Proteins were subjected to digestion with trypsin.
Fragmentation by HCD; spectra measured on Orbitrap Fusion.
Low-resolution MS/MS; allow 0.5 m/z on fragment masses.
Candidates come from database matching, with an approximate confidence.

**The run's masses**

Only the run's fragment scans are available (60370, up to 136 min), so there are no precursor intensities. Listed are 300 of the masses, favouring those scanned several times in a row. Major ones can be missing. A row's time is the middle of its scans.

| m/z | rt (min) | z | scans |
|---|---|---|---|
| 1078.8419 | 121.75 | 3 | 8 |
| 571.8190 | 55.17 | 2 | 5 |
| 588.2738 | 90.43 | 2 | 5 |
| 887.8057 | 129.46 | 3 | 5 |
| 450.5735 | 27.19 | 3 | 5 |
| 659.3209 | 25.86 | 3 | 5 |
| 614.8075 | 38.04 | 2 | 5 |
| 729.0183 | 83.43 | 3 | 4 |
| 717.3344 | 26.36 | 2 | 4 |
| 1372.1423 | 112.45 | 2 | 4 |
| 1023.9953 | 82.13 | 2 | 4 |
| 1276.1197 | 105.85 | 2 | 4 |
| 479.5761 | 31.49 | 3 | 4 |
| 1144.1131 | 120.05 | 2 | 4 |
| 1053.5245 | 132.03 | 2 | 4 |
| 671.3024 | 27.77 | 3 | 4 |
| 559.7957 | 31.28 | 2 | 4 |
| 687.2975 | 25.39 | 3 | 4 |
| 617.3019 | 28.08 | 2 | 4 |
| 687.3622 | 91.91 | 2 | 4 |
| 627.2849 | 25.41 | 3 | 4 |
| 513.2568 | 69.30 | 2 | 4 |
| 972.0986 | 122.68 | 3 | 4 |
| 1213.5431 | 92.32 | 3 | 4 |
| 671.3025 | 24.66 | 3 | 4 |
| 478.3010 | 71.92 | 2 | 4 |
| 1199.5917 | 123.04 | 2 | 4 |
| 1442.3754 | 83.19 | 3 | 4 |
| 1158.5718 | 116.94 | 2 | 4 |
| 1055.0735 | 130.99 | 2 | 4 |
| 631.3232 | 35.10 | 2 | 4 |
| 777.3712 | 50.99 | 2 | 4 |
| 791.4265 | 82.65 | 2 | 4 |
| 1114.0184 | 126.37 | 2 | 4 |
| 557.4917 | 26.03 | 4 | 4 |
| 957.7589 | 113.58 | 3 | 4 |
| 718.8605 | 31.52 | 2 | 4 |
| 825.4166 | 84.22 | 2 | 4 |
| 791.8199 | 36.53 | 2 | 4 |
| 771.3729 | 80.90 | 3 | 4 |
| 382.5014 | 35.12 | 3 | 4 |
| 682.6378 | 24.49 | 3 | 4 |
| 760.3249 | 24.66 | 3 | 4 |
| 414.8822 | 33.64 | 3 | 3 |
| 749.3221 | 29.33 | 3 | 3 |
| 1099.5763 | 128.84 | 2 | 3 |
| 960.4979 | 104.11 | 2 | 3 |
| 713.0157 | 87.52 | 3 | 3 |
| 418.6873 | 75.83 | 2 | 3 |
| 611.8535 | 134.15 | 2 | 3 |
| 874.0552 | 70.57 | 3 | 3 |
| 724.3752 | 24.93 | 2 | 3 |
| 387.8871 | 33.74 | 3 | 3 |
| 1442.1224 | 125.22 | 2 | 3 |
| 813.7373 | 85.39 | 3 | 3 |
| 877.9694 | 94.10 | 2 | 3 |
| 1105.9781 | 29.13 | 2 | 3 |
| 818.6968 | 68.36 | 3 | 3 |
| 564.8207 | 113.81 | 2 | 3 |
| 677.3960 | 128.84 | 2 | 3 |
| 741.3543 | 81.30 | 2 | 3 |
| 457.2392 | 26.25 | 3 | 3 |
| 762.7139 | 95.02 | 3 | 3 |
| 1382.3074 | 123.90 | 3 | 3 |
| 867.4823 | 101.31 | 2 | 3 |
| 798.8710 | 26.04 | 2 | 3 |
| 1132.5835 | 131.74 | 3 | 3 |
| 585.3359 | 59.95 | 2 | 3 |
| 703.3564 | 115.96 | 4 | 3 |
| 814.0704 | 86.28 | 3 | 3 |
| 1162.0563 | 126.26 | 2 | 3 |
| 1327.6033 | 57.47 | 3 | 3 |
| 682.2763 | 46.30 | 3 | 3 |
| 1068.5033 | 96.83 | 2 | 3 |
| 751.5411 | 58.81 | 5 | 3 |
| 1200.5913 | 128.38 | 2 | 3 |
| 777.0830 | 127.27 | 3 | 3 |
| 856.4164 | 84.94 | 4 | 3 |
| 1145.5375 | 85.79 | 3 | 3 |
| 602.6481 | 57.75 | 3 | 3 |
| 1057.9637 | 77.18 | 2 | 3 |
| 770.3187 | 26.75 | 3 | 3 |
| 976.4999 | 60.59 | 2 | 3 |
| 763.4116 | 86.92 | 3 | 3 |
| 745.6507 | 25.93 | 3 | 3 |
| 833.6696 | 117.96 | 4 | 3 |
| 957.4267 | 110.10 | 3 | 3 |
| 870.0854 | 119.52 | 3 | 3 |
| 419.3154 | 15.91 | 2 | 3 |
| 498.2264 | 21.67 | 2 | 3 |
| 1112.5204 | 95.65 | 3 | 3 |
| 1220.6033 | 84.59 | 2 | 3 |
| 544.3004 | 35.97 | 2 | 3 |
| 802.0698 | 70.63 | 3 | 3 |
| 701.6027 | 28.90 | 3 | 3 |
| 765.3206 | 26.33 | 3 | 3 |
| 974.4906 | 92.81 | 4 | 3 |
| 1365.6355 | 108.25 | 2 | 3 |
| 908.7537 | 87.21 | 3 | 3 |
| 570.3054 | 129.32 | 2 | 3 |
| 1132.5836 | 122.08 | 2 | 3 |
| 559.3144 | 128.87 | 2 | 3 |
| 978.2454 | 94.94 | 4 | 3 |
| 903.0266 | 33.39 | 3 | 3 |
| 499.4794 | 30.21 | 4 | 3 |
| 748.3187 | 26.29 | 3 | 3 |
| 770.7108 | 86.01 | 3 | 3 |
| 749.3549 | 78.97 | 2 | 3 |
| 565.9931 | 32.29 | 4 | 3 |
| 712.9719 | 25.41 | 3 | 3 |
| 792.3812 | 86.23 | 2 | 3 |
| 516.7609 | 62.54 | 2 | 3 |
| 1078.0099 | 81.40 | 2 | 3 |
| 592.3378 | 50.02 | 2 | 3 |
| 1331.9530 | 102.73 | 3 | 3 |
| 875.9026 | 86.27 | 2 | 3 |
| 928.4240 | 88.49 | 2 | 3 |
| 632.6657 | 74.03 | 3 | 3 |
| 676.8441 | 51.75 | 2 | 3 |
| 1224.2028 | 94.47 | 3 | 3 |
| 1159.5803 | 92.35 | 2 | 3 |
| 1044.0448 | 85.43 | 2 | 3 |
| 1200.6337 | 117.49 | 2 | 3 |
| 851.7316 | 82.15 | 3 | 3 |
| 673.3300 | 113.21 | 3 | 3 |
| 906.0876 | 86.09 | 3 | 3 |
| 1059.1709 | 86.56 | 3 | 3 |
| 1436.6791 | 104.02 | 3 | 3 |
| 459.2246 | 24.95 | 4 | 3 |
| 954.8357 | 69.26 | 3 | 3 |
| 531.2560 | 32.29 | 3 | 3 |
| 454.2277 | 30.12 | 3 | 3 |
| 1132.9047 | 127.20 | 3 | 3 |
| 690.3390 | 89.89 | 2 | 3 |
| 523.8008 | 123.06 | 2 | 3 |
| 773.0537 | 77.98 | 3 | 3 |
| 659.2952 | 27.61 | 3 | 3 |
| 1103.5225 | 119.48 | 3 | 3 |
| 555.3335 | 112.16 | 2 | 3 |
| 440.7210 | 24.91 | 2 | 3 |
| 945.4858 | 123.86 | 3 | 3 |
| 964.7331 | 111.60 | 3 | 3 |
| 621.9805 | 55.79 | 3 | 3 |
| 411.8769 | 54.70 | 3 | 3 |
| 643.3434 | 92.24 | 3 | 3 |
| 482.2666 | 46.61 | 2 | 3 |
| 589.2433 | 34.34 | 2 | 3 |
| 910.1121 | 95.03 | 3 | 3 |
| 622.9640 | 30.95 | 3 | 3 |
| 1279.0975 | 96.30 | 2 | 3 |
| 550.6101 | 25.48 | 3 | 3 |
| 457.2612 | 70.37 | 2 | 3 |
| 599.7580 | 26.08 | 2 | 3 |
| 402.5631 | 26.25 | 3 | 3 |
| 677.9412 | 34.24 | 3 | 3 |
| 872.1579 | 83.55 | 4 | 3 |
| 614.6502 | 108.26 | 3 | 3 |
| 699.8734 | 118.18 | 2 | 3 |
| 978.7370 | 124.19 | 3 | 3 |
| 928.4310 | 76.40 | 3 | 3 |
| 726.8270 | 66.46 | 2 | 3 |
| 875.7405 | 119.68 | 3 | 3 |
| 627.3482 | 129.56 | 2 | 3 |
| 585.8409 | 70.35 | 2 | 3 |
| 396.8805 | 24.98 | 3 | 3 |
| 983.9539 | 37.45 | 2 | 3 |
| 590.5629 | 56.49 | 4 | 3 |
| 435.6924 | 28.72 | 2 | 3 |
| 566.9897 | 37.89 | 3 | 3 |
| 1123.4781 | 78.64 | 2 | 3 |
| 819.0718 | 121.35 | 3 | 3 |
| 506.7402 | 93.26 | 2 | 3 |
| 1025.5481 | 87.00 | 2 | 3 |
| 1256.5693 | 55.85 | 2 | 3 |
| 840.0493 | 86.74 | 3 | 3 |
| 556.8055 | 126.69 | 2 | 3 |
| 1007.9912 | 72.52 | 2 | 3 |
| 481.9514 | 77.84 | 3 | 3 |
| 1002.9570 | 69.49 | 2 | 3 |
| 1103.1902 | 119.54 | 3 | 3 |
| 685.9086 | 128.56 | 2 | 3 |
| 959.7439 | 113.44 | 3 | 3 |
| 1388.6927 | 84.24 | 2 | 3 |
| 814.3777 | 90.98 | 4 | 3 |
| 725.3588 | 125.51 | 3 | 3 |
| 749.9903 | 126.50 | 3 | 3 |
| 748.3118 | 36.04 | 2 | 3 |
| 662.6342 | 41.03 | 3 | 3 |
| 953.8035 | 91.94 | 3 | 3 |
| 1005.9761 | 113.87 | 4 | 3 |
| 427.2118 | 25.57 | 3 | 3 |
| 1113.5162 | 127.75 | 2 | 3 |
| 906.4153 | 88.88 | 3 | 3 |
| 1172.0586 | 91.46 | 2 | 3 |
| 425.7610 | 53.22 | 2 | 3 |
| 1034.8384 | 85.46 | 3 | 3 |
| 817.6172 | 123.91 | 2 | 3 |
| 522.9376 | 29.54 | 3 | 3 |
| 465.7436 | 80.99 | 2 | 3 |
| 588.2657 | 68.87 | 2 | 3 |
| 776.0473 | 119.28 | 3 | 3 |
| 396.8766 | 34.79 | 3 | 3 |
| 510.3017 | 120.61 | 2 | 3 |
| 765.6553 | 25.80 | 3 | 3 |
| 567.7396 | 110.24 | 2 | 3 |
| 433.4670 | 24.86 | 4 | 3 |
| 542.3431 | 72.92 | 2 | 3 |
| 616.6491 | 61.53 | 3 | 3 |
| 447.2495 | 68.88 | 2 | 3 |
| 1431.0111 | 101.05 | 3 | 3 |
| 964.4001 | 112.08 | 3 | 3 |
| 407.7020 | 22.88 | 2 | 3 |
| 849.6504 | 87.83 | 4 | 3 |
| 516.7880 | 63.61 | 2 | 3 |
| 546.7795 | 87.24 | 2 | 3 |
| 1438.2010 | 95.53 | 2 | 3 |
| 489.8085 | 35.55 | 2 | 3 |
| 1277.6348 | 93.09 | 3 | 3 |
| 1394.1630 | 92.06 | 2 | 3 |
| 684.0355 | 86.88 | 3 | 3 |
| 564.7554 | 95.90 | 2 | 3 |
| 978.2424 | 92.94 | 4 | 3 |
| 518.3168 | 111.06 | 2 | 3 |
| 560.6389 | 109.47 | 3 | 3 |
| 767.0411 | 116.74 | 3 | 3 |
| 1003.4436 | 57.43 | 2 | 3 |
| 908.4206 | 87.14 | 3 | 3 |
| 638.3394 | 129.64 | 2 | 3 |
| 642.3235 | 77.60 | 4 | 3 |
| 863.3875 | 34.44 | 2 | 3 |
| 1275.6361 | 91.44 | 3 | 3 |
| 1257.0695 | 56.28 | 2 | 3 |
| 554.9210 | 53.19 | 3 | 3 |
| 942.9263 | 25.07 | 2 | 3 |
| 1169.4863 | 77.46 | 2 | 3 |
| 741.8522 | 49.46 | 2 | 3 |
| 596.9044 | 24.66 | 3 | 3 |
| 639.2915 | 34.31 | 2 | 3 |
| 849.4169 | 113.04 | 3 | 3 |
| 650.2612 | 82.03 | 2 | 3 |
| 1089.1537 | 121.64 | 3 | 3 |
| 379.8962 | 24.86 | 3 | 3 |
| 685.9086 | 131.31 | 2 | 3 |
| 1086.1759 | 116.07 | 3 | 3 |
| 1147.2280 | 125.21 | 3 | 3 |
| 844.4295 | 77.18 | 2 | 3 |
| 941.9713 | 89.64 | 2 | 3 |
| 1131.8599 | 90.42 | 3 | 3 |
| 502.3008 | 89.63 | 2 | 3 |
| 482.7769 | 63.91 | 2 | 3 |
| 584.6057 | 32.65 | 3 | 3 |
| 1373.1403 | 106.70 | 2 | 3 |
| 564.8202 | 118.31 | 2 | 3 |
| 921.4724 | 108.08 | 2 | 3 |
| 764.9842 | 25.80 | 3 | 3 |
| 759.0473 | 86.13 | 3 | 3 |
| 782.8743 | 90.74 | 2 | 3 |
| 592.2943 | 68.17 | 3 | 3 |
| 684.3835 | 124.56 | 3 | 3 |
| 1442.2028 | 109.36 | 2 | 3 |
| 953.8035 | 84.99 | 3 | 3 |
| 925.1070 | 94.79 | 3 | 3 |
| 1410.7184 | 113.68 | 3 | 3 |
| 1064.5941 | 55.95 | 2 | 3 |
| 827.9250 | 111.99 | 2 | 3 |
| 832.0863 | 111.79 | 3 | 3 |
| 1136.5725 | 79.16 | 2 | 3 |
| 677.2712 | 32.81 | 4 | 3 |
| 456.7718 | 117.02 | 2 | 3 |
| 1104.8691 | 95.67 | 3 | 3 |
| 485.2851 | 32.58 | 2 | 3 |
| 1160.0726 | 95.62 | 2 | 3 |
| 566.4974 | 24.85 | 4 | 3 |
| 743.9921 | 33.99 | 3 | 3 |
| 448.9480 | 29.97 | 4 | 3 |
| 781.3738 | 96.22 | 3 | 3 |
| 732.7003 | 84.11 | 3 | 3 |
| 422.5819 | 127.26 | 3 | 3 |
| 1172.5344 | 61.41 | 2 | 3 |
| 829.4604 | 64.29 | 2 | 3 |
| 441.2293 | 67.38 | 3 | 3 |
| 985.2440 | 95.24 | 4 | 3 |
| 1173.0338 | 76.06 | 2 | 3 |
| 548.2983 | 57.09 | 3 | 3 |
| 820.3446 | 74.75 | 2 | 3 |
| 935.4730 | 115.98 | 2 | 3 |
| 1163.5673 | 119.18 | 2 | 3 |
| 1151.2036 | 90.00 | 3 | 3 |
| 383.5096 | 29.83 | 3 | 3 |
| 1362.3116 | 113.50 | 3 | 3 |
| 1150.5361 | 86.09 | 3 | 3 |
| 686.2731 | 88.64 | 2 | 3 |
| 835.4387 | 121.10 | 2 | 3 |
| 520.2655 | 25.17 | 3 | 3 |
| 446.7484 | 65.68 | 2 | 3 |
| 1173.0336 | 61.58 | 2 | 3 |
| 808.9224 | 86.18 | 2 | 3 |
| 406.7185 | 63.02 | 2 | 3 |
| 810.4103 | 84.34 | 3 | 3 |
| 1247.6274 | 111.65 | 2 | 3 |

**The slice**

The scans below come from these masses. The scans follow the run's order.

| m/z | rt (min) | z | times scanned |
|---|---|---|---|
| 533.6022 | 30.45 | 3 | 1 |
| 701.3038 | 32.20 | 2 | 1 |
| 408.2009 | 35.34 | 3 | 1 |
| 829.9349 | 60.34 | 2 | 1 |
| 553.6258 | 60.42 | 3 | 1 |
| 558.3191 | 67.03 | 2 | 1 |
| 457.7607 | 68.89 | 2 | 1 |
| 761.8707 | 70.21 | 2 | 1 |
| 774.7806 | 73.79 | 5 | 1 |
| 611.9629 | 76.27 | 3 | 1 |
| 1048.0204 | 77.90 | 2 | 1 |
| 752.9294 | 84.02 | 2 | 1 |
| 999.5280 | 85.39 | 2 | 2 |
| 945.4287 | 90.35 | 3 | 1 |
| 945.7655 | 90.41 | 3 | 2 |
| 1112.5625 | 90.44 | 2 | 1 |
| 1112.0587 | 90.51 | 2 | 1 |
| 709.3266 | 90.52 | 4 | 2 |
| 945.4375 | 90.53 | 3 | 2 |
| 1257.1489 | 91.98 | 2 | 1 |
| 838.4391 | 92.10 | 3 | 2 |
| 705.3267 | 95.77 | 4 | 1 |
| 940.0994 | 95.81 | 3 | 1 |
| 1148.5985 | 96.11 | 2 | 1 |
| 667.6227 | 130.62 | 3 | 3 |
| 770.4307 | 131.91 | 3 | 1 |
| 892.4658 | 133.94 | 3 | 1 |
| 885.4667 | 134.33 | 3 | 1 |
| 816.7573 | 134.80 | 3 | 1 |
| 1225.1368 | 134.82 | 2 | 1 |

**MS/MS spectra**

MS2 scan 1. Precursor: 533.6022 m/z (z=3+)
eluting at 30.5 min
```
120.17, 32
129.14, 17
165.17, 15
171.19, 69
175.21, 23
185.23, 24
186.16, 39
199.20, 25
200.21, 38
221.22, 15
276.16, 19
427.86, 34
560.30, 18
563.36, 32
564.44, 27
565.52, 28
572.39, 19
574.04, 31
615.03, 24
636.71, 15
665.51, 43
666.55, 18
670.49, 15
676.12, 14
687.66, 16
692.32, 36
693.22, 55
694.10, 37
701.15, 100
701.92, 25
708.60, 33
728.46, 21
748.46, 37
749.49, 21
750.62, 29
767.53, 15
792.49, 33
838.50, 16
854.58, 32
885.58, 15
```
Best candidate: VVATVDEHGQPYQR
Confidence in the match: 0.99
Assigned peaks: {"a2": 171.19, "y1": 175.21, "b2": 199.20, "y4": 563.36, "y9++": 565.52, "y10++": 615.03, "y11++": 665.51, "y12++": 701.15, "y6": 748.46, "y6 13C": 749.49, "y13++": 750.62, "y7": 885.58}

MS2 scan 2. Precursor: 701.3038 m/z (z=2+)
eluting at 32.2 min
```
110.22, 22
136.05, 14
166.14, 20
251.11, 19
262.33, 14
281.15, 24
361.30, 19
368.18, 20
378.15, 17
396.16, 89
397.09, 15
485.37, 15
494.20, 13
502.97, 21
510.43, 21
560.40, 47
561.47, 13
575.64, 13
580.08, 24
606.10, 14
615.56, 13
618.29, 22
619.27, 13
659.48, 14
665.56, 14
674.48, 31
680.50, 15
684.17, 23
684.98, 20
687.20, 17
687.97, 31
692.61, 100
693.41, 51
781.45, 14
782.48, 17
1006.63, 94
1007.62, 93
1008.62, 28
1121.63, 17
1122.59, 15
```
Best candidate: (+27.99)-HDDPQYQEVSR
Confidence in the match: 0.85
Assigned peaks: {"H immonium": 110.22, "Y immonium": 136.05, "b1": 166.14, "y2": 262.33, "b2": 281.15, "y3": 361.30, "a3": 368.18, "b3-H2O": 378.15, "b3": 396.16, "b3 13C": 397.09, "y5": 618.29, "precursor-H2O++": 692.61, "y6": 781.45, "y8": 1006.63, "y9": 1121.63}

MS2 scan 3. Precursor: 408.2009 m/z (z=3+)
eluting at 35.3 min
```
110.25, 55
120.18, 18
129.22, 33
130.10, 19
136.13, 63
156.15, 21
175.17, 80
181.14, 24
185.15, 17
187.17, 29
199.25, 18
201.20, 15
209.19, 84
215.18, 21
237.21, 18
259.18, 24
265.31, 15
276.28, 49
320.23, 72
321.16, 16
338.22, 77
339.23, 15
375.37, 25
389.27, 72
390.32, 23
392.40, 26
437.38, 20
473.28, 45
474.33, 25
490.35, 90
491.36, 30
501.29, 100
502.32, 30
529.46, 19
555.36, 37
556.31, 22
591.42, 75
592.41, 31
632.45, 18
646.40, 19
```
Best candidate: HAEYMTTLTR
Confidence in the match: 0.90
Runners-up: EGGMAAYPVATR (0.05)
More than one peptide fits the precursor and some of the fragments.
Assigned peaks (first sequence): {"H immonium": 110.25, "Y immonium": 136.13, "y1": 175.17, "a2": 181.14, "b2": 209.19, "y2-NH3": 259.18, "y2": 276.28, "b3-H2O": 320.23, "b3": 338.22, "y3": 389.27, "y3 13C": 390.32, "y4": 490.35, "y4 13C": 491.36, "b4": 501.29, "b4 13C": 502.32, "y5": 591.42, "y5 13C": 592.41, "b5": 632.45}

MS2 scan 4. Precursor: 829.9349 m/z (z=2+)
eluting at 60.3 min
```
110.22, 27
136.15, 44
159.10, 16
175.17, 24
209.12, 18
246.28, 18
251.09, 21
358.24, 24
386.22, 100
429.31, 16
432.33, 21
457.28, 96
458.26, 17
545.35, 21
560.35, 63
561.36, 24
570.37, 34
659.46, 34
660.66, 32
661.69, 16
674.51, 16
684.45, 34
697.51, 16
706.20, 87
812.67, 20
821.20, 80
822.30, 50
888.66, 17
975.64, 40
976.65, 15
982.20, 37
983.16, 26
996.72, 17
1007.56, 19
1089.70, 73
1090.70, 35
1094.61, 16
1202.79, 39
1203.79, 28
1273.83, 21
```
Best candidate: (-17.03)-QHHALNSTLEISGLR
Confidence in the match: 0.99
Assigned peaks: {"H immonium": 110.22, "y1": 175.17, "a3": 358.24, "b3": 386.22, "a4": 429.31, "y4": 432.33, "b4": 457.28, "b4 13C": 458.26, "y5 or y10++": 545.35, "b5": 570.37, "y6": 674.51, "b6": 684.45, "y13++": 706.20, "precursor-H2O++": 821.20, "y8": 888.66, "y9": 975.64, "y9 13C": 976.65, "y10": 1089.70, "y10 13C": 1090.70, "y11": 1202.79, "y11 13C": 1203.79, "y12": 1273.83}

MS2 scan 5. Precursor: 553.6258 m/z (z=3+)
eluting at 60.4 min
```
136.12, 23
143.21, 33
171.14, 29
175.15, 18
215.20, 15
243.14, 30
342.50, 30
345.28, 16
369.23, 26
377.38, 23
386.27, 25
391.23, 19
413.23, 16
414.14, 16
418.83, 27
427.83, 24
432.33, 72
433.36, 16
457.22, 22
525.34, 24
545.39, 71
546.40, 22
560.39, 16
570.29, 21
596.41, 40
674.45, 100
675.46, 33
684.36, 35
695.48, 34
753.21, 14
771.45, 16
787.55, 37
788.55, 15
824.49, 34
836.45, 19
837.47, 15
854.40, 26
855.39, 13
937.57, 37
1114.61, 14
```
Same neutral mass as scan 4, at another charge and at about the same time. Recurring here: scan 4's b4, b5, b6, y1, y4 and y6.
Best candidate: (-17.03)-QHHALNSTLEISGLR
Confidence in the match: 0.99
Assigned peaks: {"y1": 175.15, "y3": 345.28, "b3-NH3": 369.23, "b7-H2O++": 377.38, "b3 or b7++": 386.27, "b8-H2O++": 427.83, "y4": 432.33, "y4 13C": 433.36, "b4": 457.22, "y5": 545.39, "y5 13C": 546.40, "b5": 570.29, "y6": 674.45, "y6 13C": 675.46, "b6": 684.36, "b7": 771.45, "y7": 787.55, "y7 13C": 788.55, "b8-H2O": 854.40, "b8-H2O 13C": 855.39, "b10": 1114.61}

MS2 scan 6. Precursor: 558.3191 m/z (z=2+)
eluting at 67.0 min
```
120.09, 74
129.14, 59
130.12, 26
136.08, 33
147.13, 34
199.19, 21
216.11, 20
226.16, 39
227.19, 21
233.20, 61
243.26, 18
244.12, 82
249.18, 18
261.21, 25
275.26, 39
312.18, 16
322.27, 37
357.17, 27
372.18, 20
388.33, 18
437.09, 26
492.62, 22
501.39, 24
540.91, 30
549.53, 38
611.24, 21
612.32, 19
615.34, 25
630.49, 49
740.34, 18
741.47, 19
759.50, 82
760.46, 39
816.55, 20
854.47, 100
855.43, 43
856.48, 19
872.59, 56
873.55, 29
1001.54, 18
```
Best candidate: (+27.99)-SQLEEIIKK
Confidence in the match: 0.75
Runners-up: S(+27.99)QLEEIIKK (0.10)
Same sequence; the site is what is uncertain.
Assigned peaks (first sequence): {"y1-H2O": 129.14, "y1": 147.13, "a2": 216.11, "b2-H2O": 226.16, "b2": 244.12, "y2": 275.26, "b3": 357.17, "y3": 388.33, "y7++": 437.09, "y4": 501.39, "precursor-H2O++": 549.53, "b5": 615.34, "y5": 630.49, "y6-H2O": 741.47, "y6": 759.50, "y6 13C": 760.46, "y7": 872.59, "y7 13C": 873.55}

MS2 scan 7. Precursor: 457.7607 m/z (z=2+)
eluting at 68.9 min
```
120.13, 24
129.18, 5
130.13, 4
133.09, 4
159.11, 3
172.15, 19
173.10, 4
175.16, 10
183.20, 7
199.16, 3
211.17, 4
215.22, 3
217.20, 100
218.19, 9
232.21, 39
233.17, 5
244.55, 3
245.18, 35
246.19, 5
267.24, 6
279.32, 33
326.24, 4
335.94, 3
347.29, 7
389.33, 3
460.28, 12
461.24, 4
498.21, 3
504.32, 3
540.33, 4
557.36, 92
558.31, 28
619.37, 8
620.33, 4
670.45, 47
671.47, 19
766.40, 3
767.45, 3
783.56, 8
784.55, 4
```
Best candidate: MILPLDGR
Confidence in the match: 0.99
Assigned peaks: {"y1": 175.16, "y2-NH3": 215.22, "a2": 217.20, "y2": 232.21, "b2": 245.18, "y5++": 279.32, "y6++": 335.94, "y3": 347.29, "y4": 460.28, "y4 13C": 461.24, "y5": 557.36, "y5 13C": 558.31, "y6": 670.45, "y6 13C": 671.47, "y7-NH3": 766.40, "y7": 783.56, "y7 13C": 784.55}

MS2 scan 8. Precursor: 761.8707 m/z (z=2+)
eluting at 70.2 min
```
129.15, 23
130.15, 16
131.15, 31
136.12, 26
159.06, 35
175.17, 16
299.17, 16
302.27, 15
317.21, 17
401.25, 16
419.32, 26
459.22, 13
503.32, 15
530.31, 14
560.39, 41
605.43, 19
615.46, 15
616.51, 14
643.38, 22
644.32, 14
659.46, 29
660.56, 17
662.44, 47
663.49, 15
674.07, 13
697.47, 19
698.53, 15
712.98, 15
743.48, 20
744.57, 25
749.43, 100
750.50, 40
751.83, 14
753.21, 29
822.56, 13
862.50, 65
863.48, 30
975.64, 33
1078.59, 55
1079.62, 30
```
Best candidate: SAGTQCLISGWGNTK
Confidence in the match: 0.90
Assigned peaks: {"y1-H2O": 129.15, "a2": 131.15, "b4-H2O": 299.17, "b4": 317.21, "y4-H2O": 401.25, "y4": 419.32, "b6-H2O": 530.31, "y5": 605.43, "b7-H2O": 643.38, "y6": 662.44, "y6 13C": 663.49, "y13-H2O++": 674.07, "y7": 749.43, "y7 13C": 750.50, "precursor-H2O++": 753.21, "y8": 862.50, "y8 13C": 863.48, "y9": 975.64, "y10": 1078.59, "y10 13C": 1079.62}

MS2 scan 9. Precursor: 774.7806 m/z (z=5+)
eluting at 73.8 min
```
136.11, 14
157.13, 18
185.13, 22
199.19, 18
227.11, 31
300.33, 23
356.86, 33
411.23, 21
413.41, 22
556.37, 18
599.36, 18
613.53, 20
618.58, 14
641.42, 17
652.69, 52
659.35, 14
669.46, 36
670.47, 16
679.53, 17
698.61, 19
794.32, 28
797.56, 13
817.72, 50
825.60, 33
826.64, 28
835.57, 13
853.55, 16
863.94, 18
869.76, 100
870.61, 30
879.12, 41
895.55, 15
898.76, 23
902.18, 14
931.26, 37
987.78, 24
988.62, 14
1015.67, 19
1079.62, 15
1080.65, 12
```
Best candidate: no reliable match

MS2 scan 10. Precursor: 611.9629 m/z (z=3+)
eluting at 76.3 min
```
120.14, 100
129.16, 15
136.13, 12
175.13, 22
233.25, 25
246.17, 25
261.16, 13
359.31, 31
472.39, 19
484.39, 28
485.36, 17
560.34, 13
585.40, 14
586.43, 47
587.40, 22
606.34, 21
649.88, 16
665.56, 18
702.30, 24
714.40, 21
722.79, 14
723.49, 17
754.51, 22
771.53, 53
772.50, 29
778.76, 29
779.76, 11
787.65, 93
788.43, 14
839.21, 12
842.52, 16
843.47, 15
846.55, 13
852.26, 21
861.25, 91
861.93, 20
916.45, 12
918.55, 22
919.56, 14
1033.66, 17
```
Best candidate: TAQDNGDVDFGQNLIAR
Confidence in the match: 0.99
Assigned peaks: {"F immonium": 120.14, "y1": 175.13, "y2": 246.17, "y3": 359.31, "y4": 472.39, "y5": 586.43, "y5 13C": 587.40, "precursor-H2O+++": 606.34, "b7": 702.30, "y6": 714.40, "y7-NH3": 754.51, "y7": 771.53, "y7 13C": 772.50, "b9": 916.45, "y8": 918.55, "y8 13C": 919.56, "y9": 1033.66}

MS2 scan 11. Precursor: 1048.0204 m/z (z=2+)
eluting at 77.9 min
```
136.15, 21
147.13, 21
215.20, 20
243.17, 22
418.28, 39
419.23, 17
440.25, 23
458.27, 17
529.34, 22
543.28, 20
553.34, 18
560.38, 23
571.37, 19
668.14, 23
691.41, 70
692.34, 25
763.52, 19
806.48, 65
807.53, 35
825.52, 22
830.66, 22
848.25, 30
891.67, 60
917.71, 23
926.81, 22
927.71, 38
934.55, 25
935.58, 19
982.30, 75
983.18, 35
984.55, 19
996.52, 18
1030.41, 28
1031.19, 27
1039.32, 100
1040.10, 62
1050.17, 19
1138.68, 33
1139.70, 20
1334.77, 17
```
Best candidate: ELASGLSCPVGFKN[+0.9840]GTDGTIK
Confidence in the match: 0.85
Assigned peaks: {"y1": 147.13, "a2": 215.20, "b2": 243.17, "y4": 418.28, "b5-H2O": 440.25, "b5": 458.27, "a6": 543.28, "b6-H2O": 553.34, "b6": 571.37, "y13++": 668.14, "y7": 691.41, "y7 13C": 692.34, "y8": 806.48, "y8 13C": 807.53, "y17++": 848.25, "y18++": 891.67, "y9": 934.55, "b11-H2O": 996.52, "precursor-H2O++": 1039.32, "y11": 1138.68, "y11 13C": 1139.70, "y13": 1334.77}

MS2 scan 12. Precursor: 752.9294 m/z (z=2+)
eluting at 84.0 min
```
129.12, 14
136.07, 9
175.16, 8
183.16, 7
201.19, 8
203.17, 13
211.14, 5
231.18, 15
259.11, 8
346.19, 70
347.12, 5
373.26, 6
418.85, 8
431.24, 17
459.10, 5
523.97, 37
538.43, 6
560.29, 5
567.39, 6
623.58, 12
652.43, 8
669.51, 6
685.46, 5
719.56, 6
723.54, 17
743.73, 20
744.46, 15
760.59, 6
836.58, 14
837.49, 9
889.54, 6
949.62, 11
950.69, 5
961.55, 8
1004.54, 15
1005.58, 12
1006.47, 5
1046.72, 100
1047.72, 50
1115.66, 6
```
Best candidate: TEDIPLLANHLLR
Confidence in the match: 0.99
Assigned peaks: {"y1": 175.16, "a2": 203.17, "b2": 231.18, "b3": 346.19, "y7++": 418.85, "a4": 431.24, "y9++": 523.97, "y4": 538.43, "y5": 652.43, "b6": 669.51, "y6": 723.54, "precursor-H2O++": 743.73, "y7": 836.58, "y7 13C": 837.49, "y8": 949.62, "y9": 1046.72, "y9 13C": 1047.72}

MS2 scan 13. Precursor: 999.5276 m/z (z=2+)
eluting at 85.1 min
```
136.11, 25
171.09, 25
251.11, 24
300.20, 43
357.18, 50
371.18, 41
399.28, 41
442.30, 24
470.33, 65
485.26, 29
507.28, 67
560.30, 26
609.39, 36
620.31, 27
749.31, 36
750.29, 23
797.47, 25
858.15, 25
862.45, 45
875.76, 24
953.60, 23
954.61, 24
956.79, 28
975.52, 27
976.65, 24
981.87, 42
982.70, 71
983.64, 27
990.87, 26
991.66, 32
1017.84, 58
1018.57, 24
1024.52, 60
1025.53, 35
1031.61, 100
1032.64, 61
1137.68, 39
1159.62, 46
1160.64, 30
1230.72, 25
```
Best candidate: VAIDAINAAGAPHCFLSVTK
Confidence in the match: 0.90
Assigned peaks: {"b2": 171.09, "b4": 399.28, "a5": 442.30, "b5": 470.33, "y7": 797.47, "y17++": 858.15, "precursor-H2O++": 990.87, "y9": 1031.61, "y9 13C": 1032.64, "y11": 1159.62, "y11 13C": 1160.64, "y12": 1230.72}

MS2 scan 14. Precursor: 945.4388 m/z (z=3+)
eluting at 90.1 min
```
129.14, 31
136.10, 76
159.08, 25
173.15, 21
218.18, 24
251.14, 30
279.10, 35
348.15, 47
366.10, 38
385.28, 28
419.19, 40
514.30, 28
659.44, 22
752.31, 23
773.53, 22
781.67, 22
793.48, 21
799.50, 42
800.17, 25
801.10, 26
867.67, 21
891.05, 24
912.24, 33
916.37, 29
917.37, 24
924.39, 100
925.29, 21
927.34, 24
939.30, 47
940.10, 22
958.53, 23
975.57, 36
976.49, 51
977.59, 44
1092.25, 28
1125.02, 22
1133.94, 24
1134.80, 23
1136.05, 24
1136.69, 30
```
Best candidate: unassigned

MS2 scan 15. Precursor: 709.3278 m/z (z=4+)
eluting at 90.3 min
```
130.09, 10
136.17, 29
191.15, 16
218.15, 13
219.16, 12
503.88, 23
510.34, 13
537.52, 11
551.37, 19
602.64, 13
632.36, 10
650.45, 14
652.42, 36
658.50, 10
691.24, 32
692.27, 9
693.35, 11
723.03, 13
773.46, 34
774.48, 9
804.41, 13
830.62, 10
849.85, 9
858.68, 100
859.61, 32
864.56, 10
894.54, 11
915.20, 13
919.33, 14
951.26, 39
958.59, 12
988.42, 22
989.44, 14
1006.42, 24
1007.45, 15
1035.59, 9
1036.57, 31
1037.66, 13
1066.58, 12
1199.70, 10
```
Best candidate: HCM[+15.9949]MN[+0.9840]GLDSIGLTLQHDDAIAAYEAK
Confidence in the match: 0.45
Runners-up: HCMM[+15.9949]N[+0.9840]GLDSIGLTLQHDDAIAAYEAK (0.40)
Same sequence; the site is what is uncertain.
Assigned peaks (first sequence): {"y1-NH3": 130.09, "Y immonium": 136.17, "y2": 218.15, "b9++": 503.88, "y4": 510.34, "y11++": 602.64, "y6": 652.42, "b6": 691.24, "b6 13C": 692.27, "y13++": 723.03, "y14++": 773.46, "b7": 804.41, "y16++": 858.68, "y17++": 915.20, "b8": 919.33, "y18++": 958.59, "b9-H2O": 988.42, "b9-H2O 13C": 989.44, "b9": 1006.42, "b9 13C": 1007.45, "b19++": 1035.59, "y10": 1066.58}

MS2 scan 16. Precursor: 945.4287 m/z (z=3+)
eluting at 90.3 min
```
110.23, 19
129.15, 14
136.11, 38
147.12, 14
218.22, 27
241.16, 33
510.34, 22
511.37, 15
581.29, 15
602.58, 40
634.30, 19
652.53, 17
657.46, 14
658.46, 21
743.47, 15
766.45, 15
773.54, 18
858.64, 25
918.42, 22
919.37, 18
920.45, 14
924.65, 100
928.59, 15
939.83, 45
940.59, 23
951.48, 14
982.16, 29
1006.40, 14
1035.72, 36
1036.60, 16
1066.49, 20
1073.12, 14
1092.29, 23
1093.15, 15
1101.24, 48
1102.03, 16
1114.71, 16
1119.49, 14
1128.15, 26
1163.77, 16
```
Best candidate: HCM[+15.9949]MN[+0.9840]GLDSIGLTLQHDDAIAAYEAK
Confidence in the match: 0.50
Runners-up: HCMM[+15.9949]N[+0.9840]GLDSIGLTLQHDDAIAAYEAK (0.40)
Same sequence; the site is what is uncertain.
Assigned peaks (first sequence): {"y1-H2O": 129.15, "Y immonium": 136.11, "y1": 147.12, "y2": 218.22, "b2": 241.16, "y4": 510.34, "y5": 581.29, "y11++": 602.58, "b5": 634.30, "y6": 652.53, "b14-H2O++": 743.47, "y14++": 773.54, "y16++": 858.64, "precursor-H2O+++": 939.83, "y9": 951.48, "b9": 1006.40, "b19++": 1035.72, "y10": 1066.49, "b20++ or y21-H2O++": 1092.29, "y21++": 1101.24, "b10": 1119.49}

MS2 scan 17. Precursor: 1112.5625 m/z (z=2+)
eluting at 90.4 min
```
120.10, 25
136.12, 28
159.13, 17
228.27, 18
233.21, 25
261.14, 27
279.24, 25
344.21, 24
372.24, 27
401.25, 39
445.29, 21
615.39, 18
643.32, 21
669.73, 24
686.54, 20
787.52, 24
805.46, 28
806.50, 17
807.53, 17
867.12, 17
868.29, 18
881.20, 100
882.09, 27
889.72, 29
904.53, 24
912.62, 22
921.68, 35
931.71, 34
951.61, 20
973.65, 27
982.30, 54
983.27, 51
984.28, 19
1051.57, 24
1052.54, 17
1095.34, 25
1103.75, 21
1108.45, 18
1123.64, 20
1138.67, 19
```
Best candidate: FLTTPGCNPQLTYTATLPER via the M+1 peak
Confidence in the match: 0.90
Assigned peaks: {"Y immonium": 136.12, "a2": 233.21, "b2": 261.14, "b3-H2O": 344.21, "y3": 401.25, "b4-H2O": 445.29, "y5": 615.39, "y6 or y12-H2O++": 686.54, "y7": 787.52, "y16++": 881.20, "y17++": 931.71, "y18++": 982.30, "y9": 1051.57, "y9 13C": 1052.54}

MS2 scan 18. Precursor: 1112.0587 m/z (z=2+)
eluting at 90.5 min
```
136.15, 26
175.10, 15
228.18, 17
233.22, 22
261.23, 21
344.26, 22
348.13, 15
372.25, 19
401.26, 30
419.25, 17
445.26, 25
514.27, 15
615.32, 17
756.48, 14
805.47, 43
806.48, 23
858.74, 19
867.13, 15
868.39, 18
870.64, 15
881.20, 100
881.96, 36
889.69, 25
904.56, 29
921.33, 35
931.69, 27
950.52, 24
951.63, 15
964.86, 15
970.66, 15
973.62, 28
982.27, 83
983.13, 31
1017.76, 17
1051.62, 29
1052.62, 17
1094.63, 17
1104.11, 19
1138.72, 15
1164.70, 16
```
Best candidate: FLTTPGCNPQLTYTATLPER
Confidence in the match: 0.90
Assigned peaks: {"Y immonium": 136.15, "y1": 175.10, "a2": 233.22, "b2": 261.23, "b3-H2O": 344.26, "y3": 401.26, "b4-H2O": 445.26, "y4": 514.27, "y5": 615.32, "y16++": 881.20, "y17++": 931.69, "y8": 950.52, "y8 13C": 951.63, "y18++": 982.27, "y9": 1051.62, "y9 13C": 1052.62, "y10": 1164.70}

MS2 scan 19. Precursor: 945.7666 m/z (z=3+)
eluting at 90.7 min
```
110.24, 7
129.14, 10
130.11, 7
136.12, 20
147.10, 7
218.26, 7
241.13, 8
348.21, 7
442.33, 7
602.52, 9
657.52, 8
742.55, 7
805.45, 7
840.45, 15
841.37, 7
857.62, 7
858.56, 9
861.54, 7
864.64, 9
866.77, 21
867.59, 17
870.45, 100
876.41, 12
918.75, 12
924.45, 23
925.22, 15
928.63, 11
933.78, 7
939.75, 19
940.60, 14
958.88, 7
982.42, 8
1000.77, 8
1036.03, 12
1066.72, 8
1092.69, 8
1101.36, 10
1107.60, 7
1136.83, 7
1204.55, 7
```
Best candidate: HCMM[+15.9949]N[+0.9840]GLDSIGLTLQHDDAIAAYEAK via the M+1 peak
Confidence in the match: 0.40
Runners-up: HCMM[+15.9949]NGLDSIGLTLQ[+0.9840]HDDAIAAYEAK via the M+1 peak (0.05)
Assigned peaks (first sequence): {"y1-H2O": 129.14, "Y immonium": 136.12, "y1": 147.10, "y2": 218.26, "b2": 241.13, "y11++": 602.52, "y16++": 858.56, "precursor-H2O+++": 939.75, "y18++": 958.88, "y10": 1066.72, "y21++ or b10-H2O": 1101.36}

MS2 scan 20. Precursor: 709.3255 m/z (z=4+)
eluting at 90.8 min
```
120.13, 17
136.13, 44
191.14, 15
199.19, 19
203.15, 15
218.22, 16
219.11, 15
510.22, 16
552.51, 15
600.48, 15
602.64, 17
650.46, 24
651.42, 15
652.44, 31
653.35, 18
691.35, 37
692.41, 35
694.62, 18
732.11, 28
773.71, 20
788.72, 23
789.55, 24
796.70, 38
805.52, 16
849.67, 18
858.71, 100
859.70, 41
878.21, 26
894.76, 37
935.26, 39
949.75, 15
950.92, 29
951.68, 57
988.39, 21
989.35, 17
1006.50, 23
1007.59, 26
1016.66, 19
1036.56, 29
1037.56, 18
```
Best candidate: HCM[+15.9949]MN[+0.9840]GLDSIGLTLQHDDAIAAYEAK
Confidence in the match: 0.40
Runners-up: HCMM[+15.9949]N[+0.9840]GLDSIGLTLQHDDAIAAYEAK (0.40)
Same sequence; the site is what is uncertain.
Assigned peaks (first sequence): {"Y immonium": 136.13, "y2": 218.22, "y4 or y14-H2O+++": 510.22, "y11++": 602.64, "y6": 652.44, "b6": 691.35, "y14++": 773.71, "y16-H2O++": 849.67, "y16++": 858.71, "y18-H2O++": 949.75, "y9": 951.68, "b9-H2O": 988.39, "b9": 1006.50}

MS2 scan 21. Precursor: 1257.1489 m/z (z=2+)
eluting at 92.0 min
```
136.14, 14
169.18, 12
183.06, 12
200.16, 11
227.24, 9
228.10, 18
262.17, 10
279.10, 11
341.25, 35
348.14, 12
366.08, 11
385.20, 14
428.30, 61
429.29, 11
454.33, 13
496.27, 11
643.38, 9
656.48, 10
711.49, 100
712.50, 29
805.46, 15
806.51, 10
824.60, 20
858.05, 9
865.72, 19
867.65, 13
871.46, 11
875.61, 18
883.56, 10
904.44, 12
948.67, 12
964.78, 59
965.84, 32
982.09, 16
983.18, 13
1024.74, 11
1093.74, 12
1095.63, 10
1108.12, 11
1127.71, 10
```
Best candidate: VIQNSTECTDAQQASLLPSVPALK
Confidence in the match: 0.90
Assigned peaks: {"b3": 341.25, "y4": 428.30, "y4 13C": 429.29, "b6": 643.38, "y7": 711.49, "y7 13C": 712.50, "y8": 824.60, "y17++": 871.46, "y10": 1024.74, "y11": 1095.63}

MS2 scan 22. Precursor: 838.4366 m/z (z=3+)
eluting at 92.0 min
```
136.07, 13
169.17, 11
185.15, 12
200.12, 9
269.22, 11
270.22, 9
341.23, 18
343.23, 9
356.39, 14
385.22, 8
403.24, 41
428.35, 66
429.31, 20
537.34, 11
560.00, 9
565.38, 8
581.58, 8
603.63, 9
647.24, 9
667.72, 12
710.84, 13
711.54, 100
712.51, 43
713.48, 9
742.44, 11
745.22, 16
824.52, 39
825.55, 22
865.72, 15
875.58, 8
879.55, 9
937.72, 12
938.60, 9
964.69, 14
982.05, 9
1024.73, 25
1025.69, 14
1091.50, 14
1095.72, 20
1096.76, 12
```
Same neutral mass as scan 21, in a different charge state and at about the same time. The peaks in common include scan 21's b3, y4, y7, y8, y10 and y11.
Best candidate: VIQNSTECTDAQQASLLPSVPALK
Confidence in the match: 0.90
Assigned peaks: {"a2": 185.15, "b3": 341.23, "y7++": 356.39, "y4": 428.35, "y4 13C": 429.31, "y12-H2O++": 603.63, "y7": 711.54, "y7 13C": 712.51, "y8": 824.52, "y8 13C": 825.55, "b8": 875.58, "y9": 937.72, "y10": 1024.73, "y10 13C": 1025.69, "b10": 1091.50, "y11": 1095.72, "y11 13C": 1096.76}

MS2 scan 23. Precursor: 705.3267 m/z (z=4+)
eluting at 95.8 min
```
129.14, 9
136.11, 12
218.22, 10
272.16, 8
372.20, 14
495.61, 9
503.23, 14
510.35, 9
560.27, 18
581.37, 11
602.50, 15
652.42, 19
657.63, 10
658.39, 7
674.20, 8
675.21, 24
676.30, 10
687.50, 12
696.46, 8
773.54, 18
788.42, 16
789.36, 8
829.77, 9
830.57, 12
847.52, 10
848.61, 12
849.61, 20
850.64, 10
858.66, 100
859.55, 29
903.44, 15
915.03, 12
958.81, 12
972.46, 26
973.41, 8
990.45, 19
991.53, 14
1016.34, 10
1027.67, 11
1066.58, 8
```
Best candidate: HCMMN[+0.9840]GLDSIGLTLQHDDAIAAYEAK
Confidence in the match: 0.80
Assigned peaks: {"y1-H2O": 129.14, "Y immonium": 136.11, "y2": 218.22, "b3": 372.20, "b4": 503.23, "y4": 510.35, "y5": 581.37, "y11++": 602.50, "y6": 652.42, "b6": 675.21, "b6 13C": 676.30, "y14++": 773.54, "b7": 788.42, "b7 13C": 789.36, "y16-H2O++": 849.61, "y16++": 858.66, "b8": 903.44, "y17++": 915.03, "y18++": 958.81, "b9-H2O": 972.46, "b9": 990.45, "b9 13C": 991.53, "y19++": 1016.34, "b19++": 1027.67, "y10": 1066.58}

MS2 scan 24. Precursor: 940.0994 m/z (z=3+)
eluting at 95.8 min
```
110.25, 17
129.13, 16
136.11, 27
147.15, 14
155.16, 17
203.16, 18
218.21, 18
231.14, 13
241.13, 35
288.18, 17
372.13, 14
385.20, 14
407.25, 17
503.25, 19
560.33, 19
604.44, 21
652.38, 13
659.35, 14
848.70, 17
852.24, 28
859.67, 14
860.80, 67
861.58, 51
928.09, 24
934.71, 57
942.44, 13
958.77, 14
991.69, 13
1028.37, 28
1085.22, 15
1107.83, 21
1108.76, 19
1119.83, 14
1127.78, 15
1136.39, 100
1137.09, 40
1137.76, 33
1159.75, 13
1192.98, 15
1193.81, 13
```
Best candidate: HCMMN[+0.9840]GLDSIGLTLQHDDAIAAYEAK
Confidence in the match: 0.45
Runners-up: HCMMNGLDSIGLTLQ[+0.9840]HDDAIAAYEAK (0.10)
Same sequence; the site is what is uncertain.
Assigned peaks (first sequence): {"y1-H2O": 129.13, "Y immonium": 136.11, "y1": 147.15, "y2": 218.21, "b2": 241.13, "b3": 372.13, "b4": 503.25, "y6": 652.38, "b17++": 934.71, "y18++": 958.77, "b21++": 1119.83}

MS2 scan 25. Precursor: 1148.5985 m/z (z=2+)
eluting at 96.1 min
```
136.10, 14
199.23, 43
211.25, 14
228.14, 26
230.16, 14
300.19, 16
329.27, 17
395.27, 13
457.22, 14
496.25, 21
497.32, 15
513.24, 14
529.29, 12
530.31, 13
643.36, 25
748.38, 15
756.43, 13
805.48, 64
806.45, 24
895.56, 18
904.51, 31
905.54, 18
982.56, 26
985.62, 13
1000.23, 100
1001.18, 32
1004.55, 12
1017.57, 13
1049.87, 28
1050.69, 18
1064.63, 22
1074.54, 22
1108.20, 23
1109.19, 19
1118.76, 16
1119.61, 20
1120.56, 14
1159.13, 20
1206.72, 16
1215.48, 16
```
Best candidate: VVVPIYCTSFLAVEEDKQQK
Confidence in the match: 0.90
Assigned peaks: {"Y immonium": 136.10, "b2": 199.23, "b4": 395.27, "y4-H2O": 513.24, "a6": 643.36, "b7-H2O": 756.43, "y7": 904.51, "y7 13C": 905.54, "y8-H2O": 985.62, "y17++": 1000.23, "y18++": 1049.87, "y9": 1074.54}

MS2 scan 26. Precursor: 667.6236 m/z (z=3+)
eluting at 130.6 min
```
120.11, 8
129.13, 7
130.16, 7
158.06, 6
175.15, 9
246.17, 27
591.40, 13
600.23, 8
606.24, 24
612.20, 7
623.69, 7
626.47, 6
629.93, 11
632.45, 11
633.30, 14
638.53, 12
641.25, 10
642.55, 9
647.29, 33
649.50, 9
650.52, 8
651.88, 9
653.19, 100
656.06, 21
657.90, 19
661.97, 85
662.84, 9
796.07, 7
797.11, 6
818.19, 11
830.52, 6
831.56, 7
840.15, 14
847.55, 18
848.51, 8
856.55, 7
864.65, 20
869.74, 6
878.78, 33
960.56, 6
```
Best candidate: unknown

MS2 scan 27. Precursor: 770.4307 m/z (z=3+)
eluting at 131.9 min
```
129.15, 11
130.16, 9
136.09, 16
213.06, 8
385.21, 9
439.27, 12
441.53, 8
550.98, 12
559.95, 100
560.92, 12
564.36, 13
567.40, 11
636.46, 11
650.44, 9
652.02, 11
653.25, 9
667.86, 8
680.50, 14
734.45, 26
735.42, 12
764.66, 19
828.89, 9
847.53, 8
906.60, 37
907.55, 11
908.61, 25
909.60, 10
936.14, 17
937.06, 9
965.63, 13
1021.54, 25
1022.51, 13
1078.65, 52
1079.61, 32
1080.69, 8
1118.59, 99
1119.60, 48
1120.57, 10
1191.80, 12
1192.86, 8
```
Best candidate: KPDLIILDLGLPDGDGIEFIR
Confidence in the match: 0.90
Assigned peaks: {"y10-H2O++": 550.98, "y10++": 559.95, "y4": 564.36, "b5": 567.40, "b6": 680.50, "y6": 734.45, "y6 13C": 735.42, "precursor-H2O+++": 764.66, "y8": 906.60, "y8 13C": 907.55, "b8": 908.61, "b8 13C": 909.60, "y9": 1021.54, "y9 13C": 1022.51, "b10": 1078.65, "b10 13C": 1079.61, "y10": 1118.59, "y10 13C": 1119.60, "b11": 1191.80, "b11 13C": 1192.86}

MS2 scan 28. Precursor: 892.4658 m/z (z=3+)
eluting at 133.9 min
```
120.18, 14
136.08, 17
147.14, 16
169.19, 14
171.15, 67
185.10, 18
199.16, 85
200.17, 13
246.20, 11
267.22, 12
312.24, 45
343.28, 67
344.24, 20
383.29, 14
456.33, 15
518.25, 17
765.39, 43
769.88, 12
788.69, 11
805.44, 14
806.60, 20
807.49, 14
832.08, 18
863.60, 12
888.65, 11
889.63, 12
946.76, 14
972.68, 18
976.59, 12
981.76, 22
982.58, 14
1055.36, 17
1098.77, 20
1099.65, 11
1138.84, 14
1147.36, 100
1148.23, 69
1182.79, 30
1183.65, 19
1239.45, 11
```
Best candidate: no reliable match

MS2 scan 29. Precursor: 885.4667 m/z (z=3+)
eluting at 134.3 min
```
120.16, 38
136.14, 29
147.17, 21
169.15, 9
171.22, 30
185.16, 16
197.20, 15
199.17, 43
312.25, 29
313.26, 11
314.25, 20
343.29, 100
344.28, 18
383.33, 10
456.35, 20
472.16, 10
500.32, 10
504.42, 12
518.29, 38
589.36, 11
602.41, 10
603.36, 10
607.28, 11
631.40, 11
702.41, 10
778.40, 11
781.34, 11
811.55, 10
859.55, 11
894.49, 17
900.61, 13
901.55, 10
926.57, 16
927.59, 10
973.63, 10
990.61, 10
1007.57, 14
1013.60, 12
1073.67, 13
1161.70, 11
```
Best candidate: VVIAPSFADIFYGNSFN(+0.98)NQLLPVK
Confidence in the match: 0.75
Runners-up: VVIAPSFADIFYGNSFNN(+0.98)QLLPVK (0.10)
Same sequence; the site is what is uncertain.
Assigned peaks (first sequence): {"F immonium": 120.16, "Y immonium": 136.14, "y1": 147.17, "a2": 171.22, "b2": 199.17, "b3": 312.25, "y3": 343.29, "b4": 383.33, "y4": 456.35, "y7": 811.55, "b9": 900.61, "y8": 926.57, "y8 13C": 927.59, "b10": 1013.60, "y9": 1073.67}

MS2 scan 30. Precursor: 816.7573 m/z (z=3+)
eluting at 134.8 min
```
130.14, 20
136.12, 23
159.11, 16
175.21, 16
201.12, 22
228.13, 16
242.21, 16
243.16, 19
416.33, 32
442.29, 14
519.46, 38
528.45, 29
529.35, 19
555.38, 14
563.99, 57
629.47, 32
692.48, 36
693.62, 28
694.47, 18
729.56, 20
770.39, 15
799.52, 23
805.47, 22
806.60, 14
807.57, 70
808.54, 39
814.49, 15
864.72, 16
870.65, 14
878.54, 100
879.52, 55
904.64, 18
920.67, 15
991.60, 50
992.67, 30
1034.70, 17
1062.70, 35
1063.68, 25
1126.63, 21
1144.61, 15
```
Best candidate: QLAEQSLDTSALEALADYIIQR
Confidence in the match: 0.50
Runners-up: QLAEQSIDTSALEALADYIIQR (0.50)
I/L variants: identical fragment masses.
Assigned peaks (first sequence): {"Y immonium": 136.12, "y1": 175.21, "b2": 242.21, "y3": 416.33, "b4": 442.29, "b11-H2O++": 563.99, "b12++": 629.47, "y5": 692.48, "b14++": 729.56, "b7": 770.39, "y6": 807.57, "y6 13C": 808.54, "y7": 878.54, "y7 13C": 879.52, "y8": 991.60, "y8 13C": 992.67, "y9": 1062.70, "y9 13C": 1063.68, "b11-H2O": 1126.63, "b11": 1144.61}

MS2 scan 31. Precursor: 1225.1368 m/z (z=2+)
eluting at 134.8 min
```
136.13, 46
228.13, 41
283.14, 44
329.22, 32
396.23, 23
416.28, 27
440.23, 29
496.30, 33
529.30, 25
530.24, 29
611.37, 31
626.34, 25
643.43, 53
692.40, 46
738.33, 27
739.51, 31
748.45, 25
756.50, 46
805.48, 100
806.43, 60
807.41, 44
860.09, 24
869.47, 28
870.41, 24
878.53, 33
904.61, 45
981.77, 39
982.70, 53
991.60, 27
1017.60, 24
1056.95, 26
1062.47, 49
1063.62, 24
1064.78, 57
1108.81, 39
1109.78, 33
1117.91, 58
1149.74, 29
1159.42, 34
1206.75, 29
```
Best candidate: QLAEQSLDTSALEALADYIIQR via the M+1 peak
Confidence in the match: 0.45
Runners-up: QLAEQSIDTSALEALADYIIQR via the M+1 peak (0.45)
I/L variants: identical fragment masses.
Assigned peaks (first sequence): {"Y immonium": 136.13, "y3": 416.28, "y4": 529.30, "y5": 692.40, "y7": 878.53, "y8": 991.60, "y9": 1062.47, "y9 13C": 1063.62}

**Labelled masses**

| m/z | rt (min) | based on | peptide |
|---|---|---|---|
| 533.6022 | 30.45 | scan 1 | VVATVDEHGQPYQR |
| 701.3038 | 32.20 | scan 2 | (+27.99)-HDDPQYQEVSR |
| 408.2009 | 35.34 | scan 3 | HAEYMTTLTR |
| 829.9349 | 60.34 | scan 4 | (-17.03)-QHHALNSTLEISGLR |
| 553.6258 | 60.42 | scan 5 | (-17.03)-QHHALNSTLEISGLR |
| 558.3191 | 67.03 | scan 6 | (+27.99)-SQLEEIIKK (site uncertain) |
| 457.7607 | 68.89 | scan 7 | MILPLDGR |
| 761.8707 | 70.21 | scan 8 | SAGTQCLISGWGNTK |
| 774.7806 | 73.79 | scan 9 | unknown |
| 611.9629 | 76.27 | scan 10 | TAQDNGDVDFGQNLIAR |
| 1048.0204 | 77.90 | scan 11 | ELASGLSCPVGFKN[+0.9840]GTDGTIK |
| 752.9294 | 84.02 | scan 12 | TEDIPLLANHLLR |
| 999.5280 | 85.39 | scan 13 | VAIDAINAAGAPHCFLSVTK |
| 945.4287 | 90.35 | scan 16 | HCM[+15.9949]MN[+0.9840]GLDSIGLTLQHDDAIAAYEAK (site uncertain) |
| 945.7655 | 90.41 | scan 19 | HCMM[+15.9949]N[+0.9840]GLDSIGLTLQHDDAIAAYEAK via the M+1 peak (only a guess) |
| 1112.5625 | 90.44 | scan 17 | FLTTPGCNPQLTYTATLPER via the M+1 peak |
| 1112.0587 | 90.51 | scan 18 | FLTTPGCNPQLTYTATLPER |
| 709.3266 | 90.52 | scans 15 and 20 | HCM[+15.9949]MN[+0.9840]GLDSIGLTLQHDDAIAAYEAK (site uncertain) |
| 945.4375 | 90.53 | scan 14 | unknown |
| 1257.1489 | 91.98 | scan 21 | VIQNSTECTDAQQASLLPSVPALK |
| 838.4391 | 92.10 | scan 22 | VIQNSTECTDAQQASLLPSVPALK |
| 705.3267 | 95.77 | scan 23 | HCMMN[+0.9840]GLDSIGLTLQHDDAIAAYEAK (uncertain) |
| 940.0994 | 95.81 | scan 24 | HCMMN[+0.9840]GLDSIGLTLQHDDAIAAYEAK (only a guess) |
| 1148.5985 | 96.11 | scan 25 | VVVPIYCTSFLAVEEDKQQK |
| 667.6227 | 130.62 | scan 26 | unknown |
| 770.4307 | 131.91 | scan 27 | KPDLIILDLGLPDGDGIEFIR |
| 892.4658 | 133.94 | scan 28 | unknown |
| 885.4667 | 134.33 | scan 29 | VVIAPSFADIFYGNSFN(+0.98)NQLLPVK (site uncertain) |
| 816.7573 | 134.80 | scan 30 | QLAEQSLDTSALEALADYIIQR (I or L uncertain) |
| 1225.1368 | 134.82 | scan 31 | QLAEQSLDTSALEALADYIIQR via the M+1 peak (I or L uncertain) |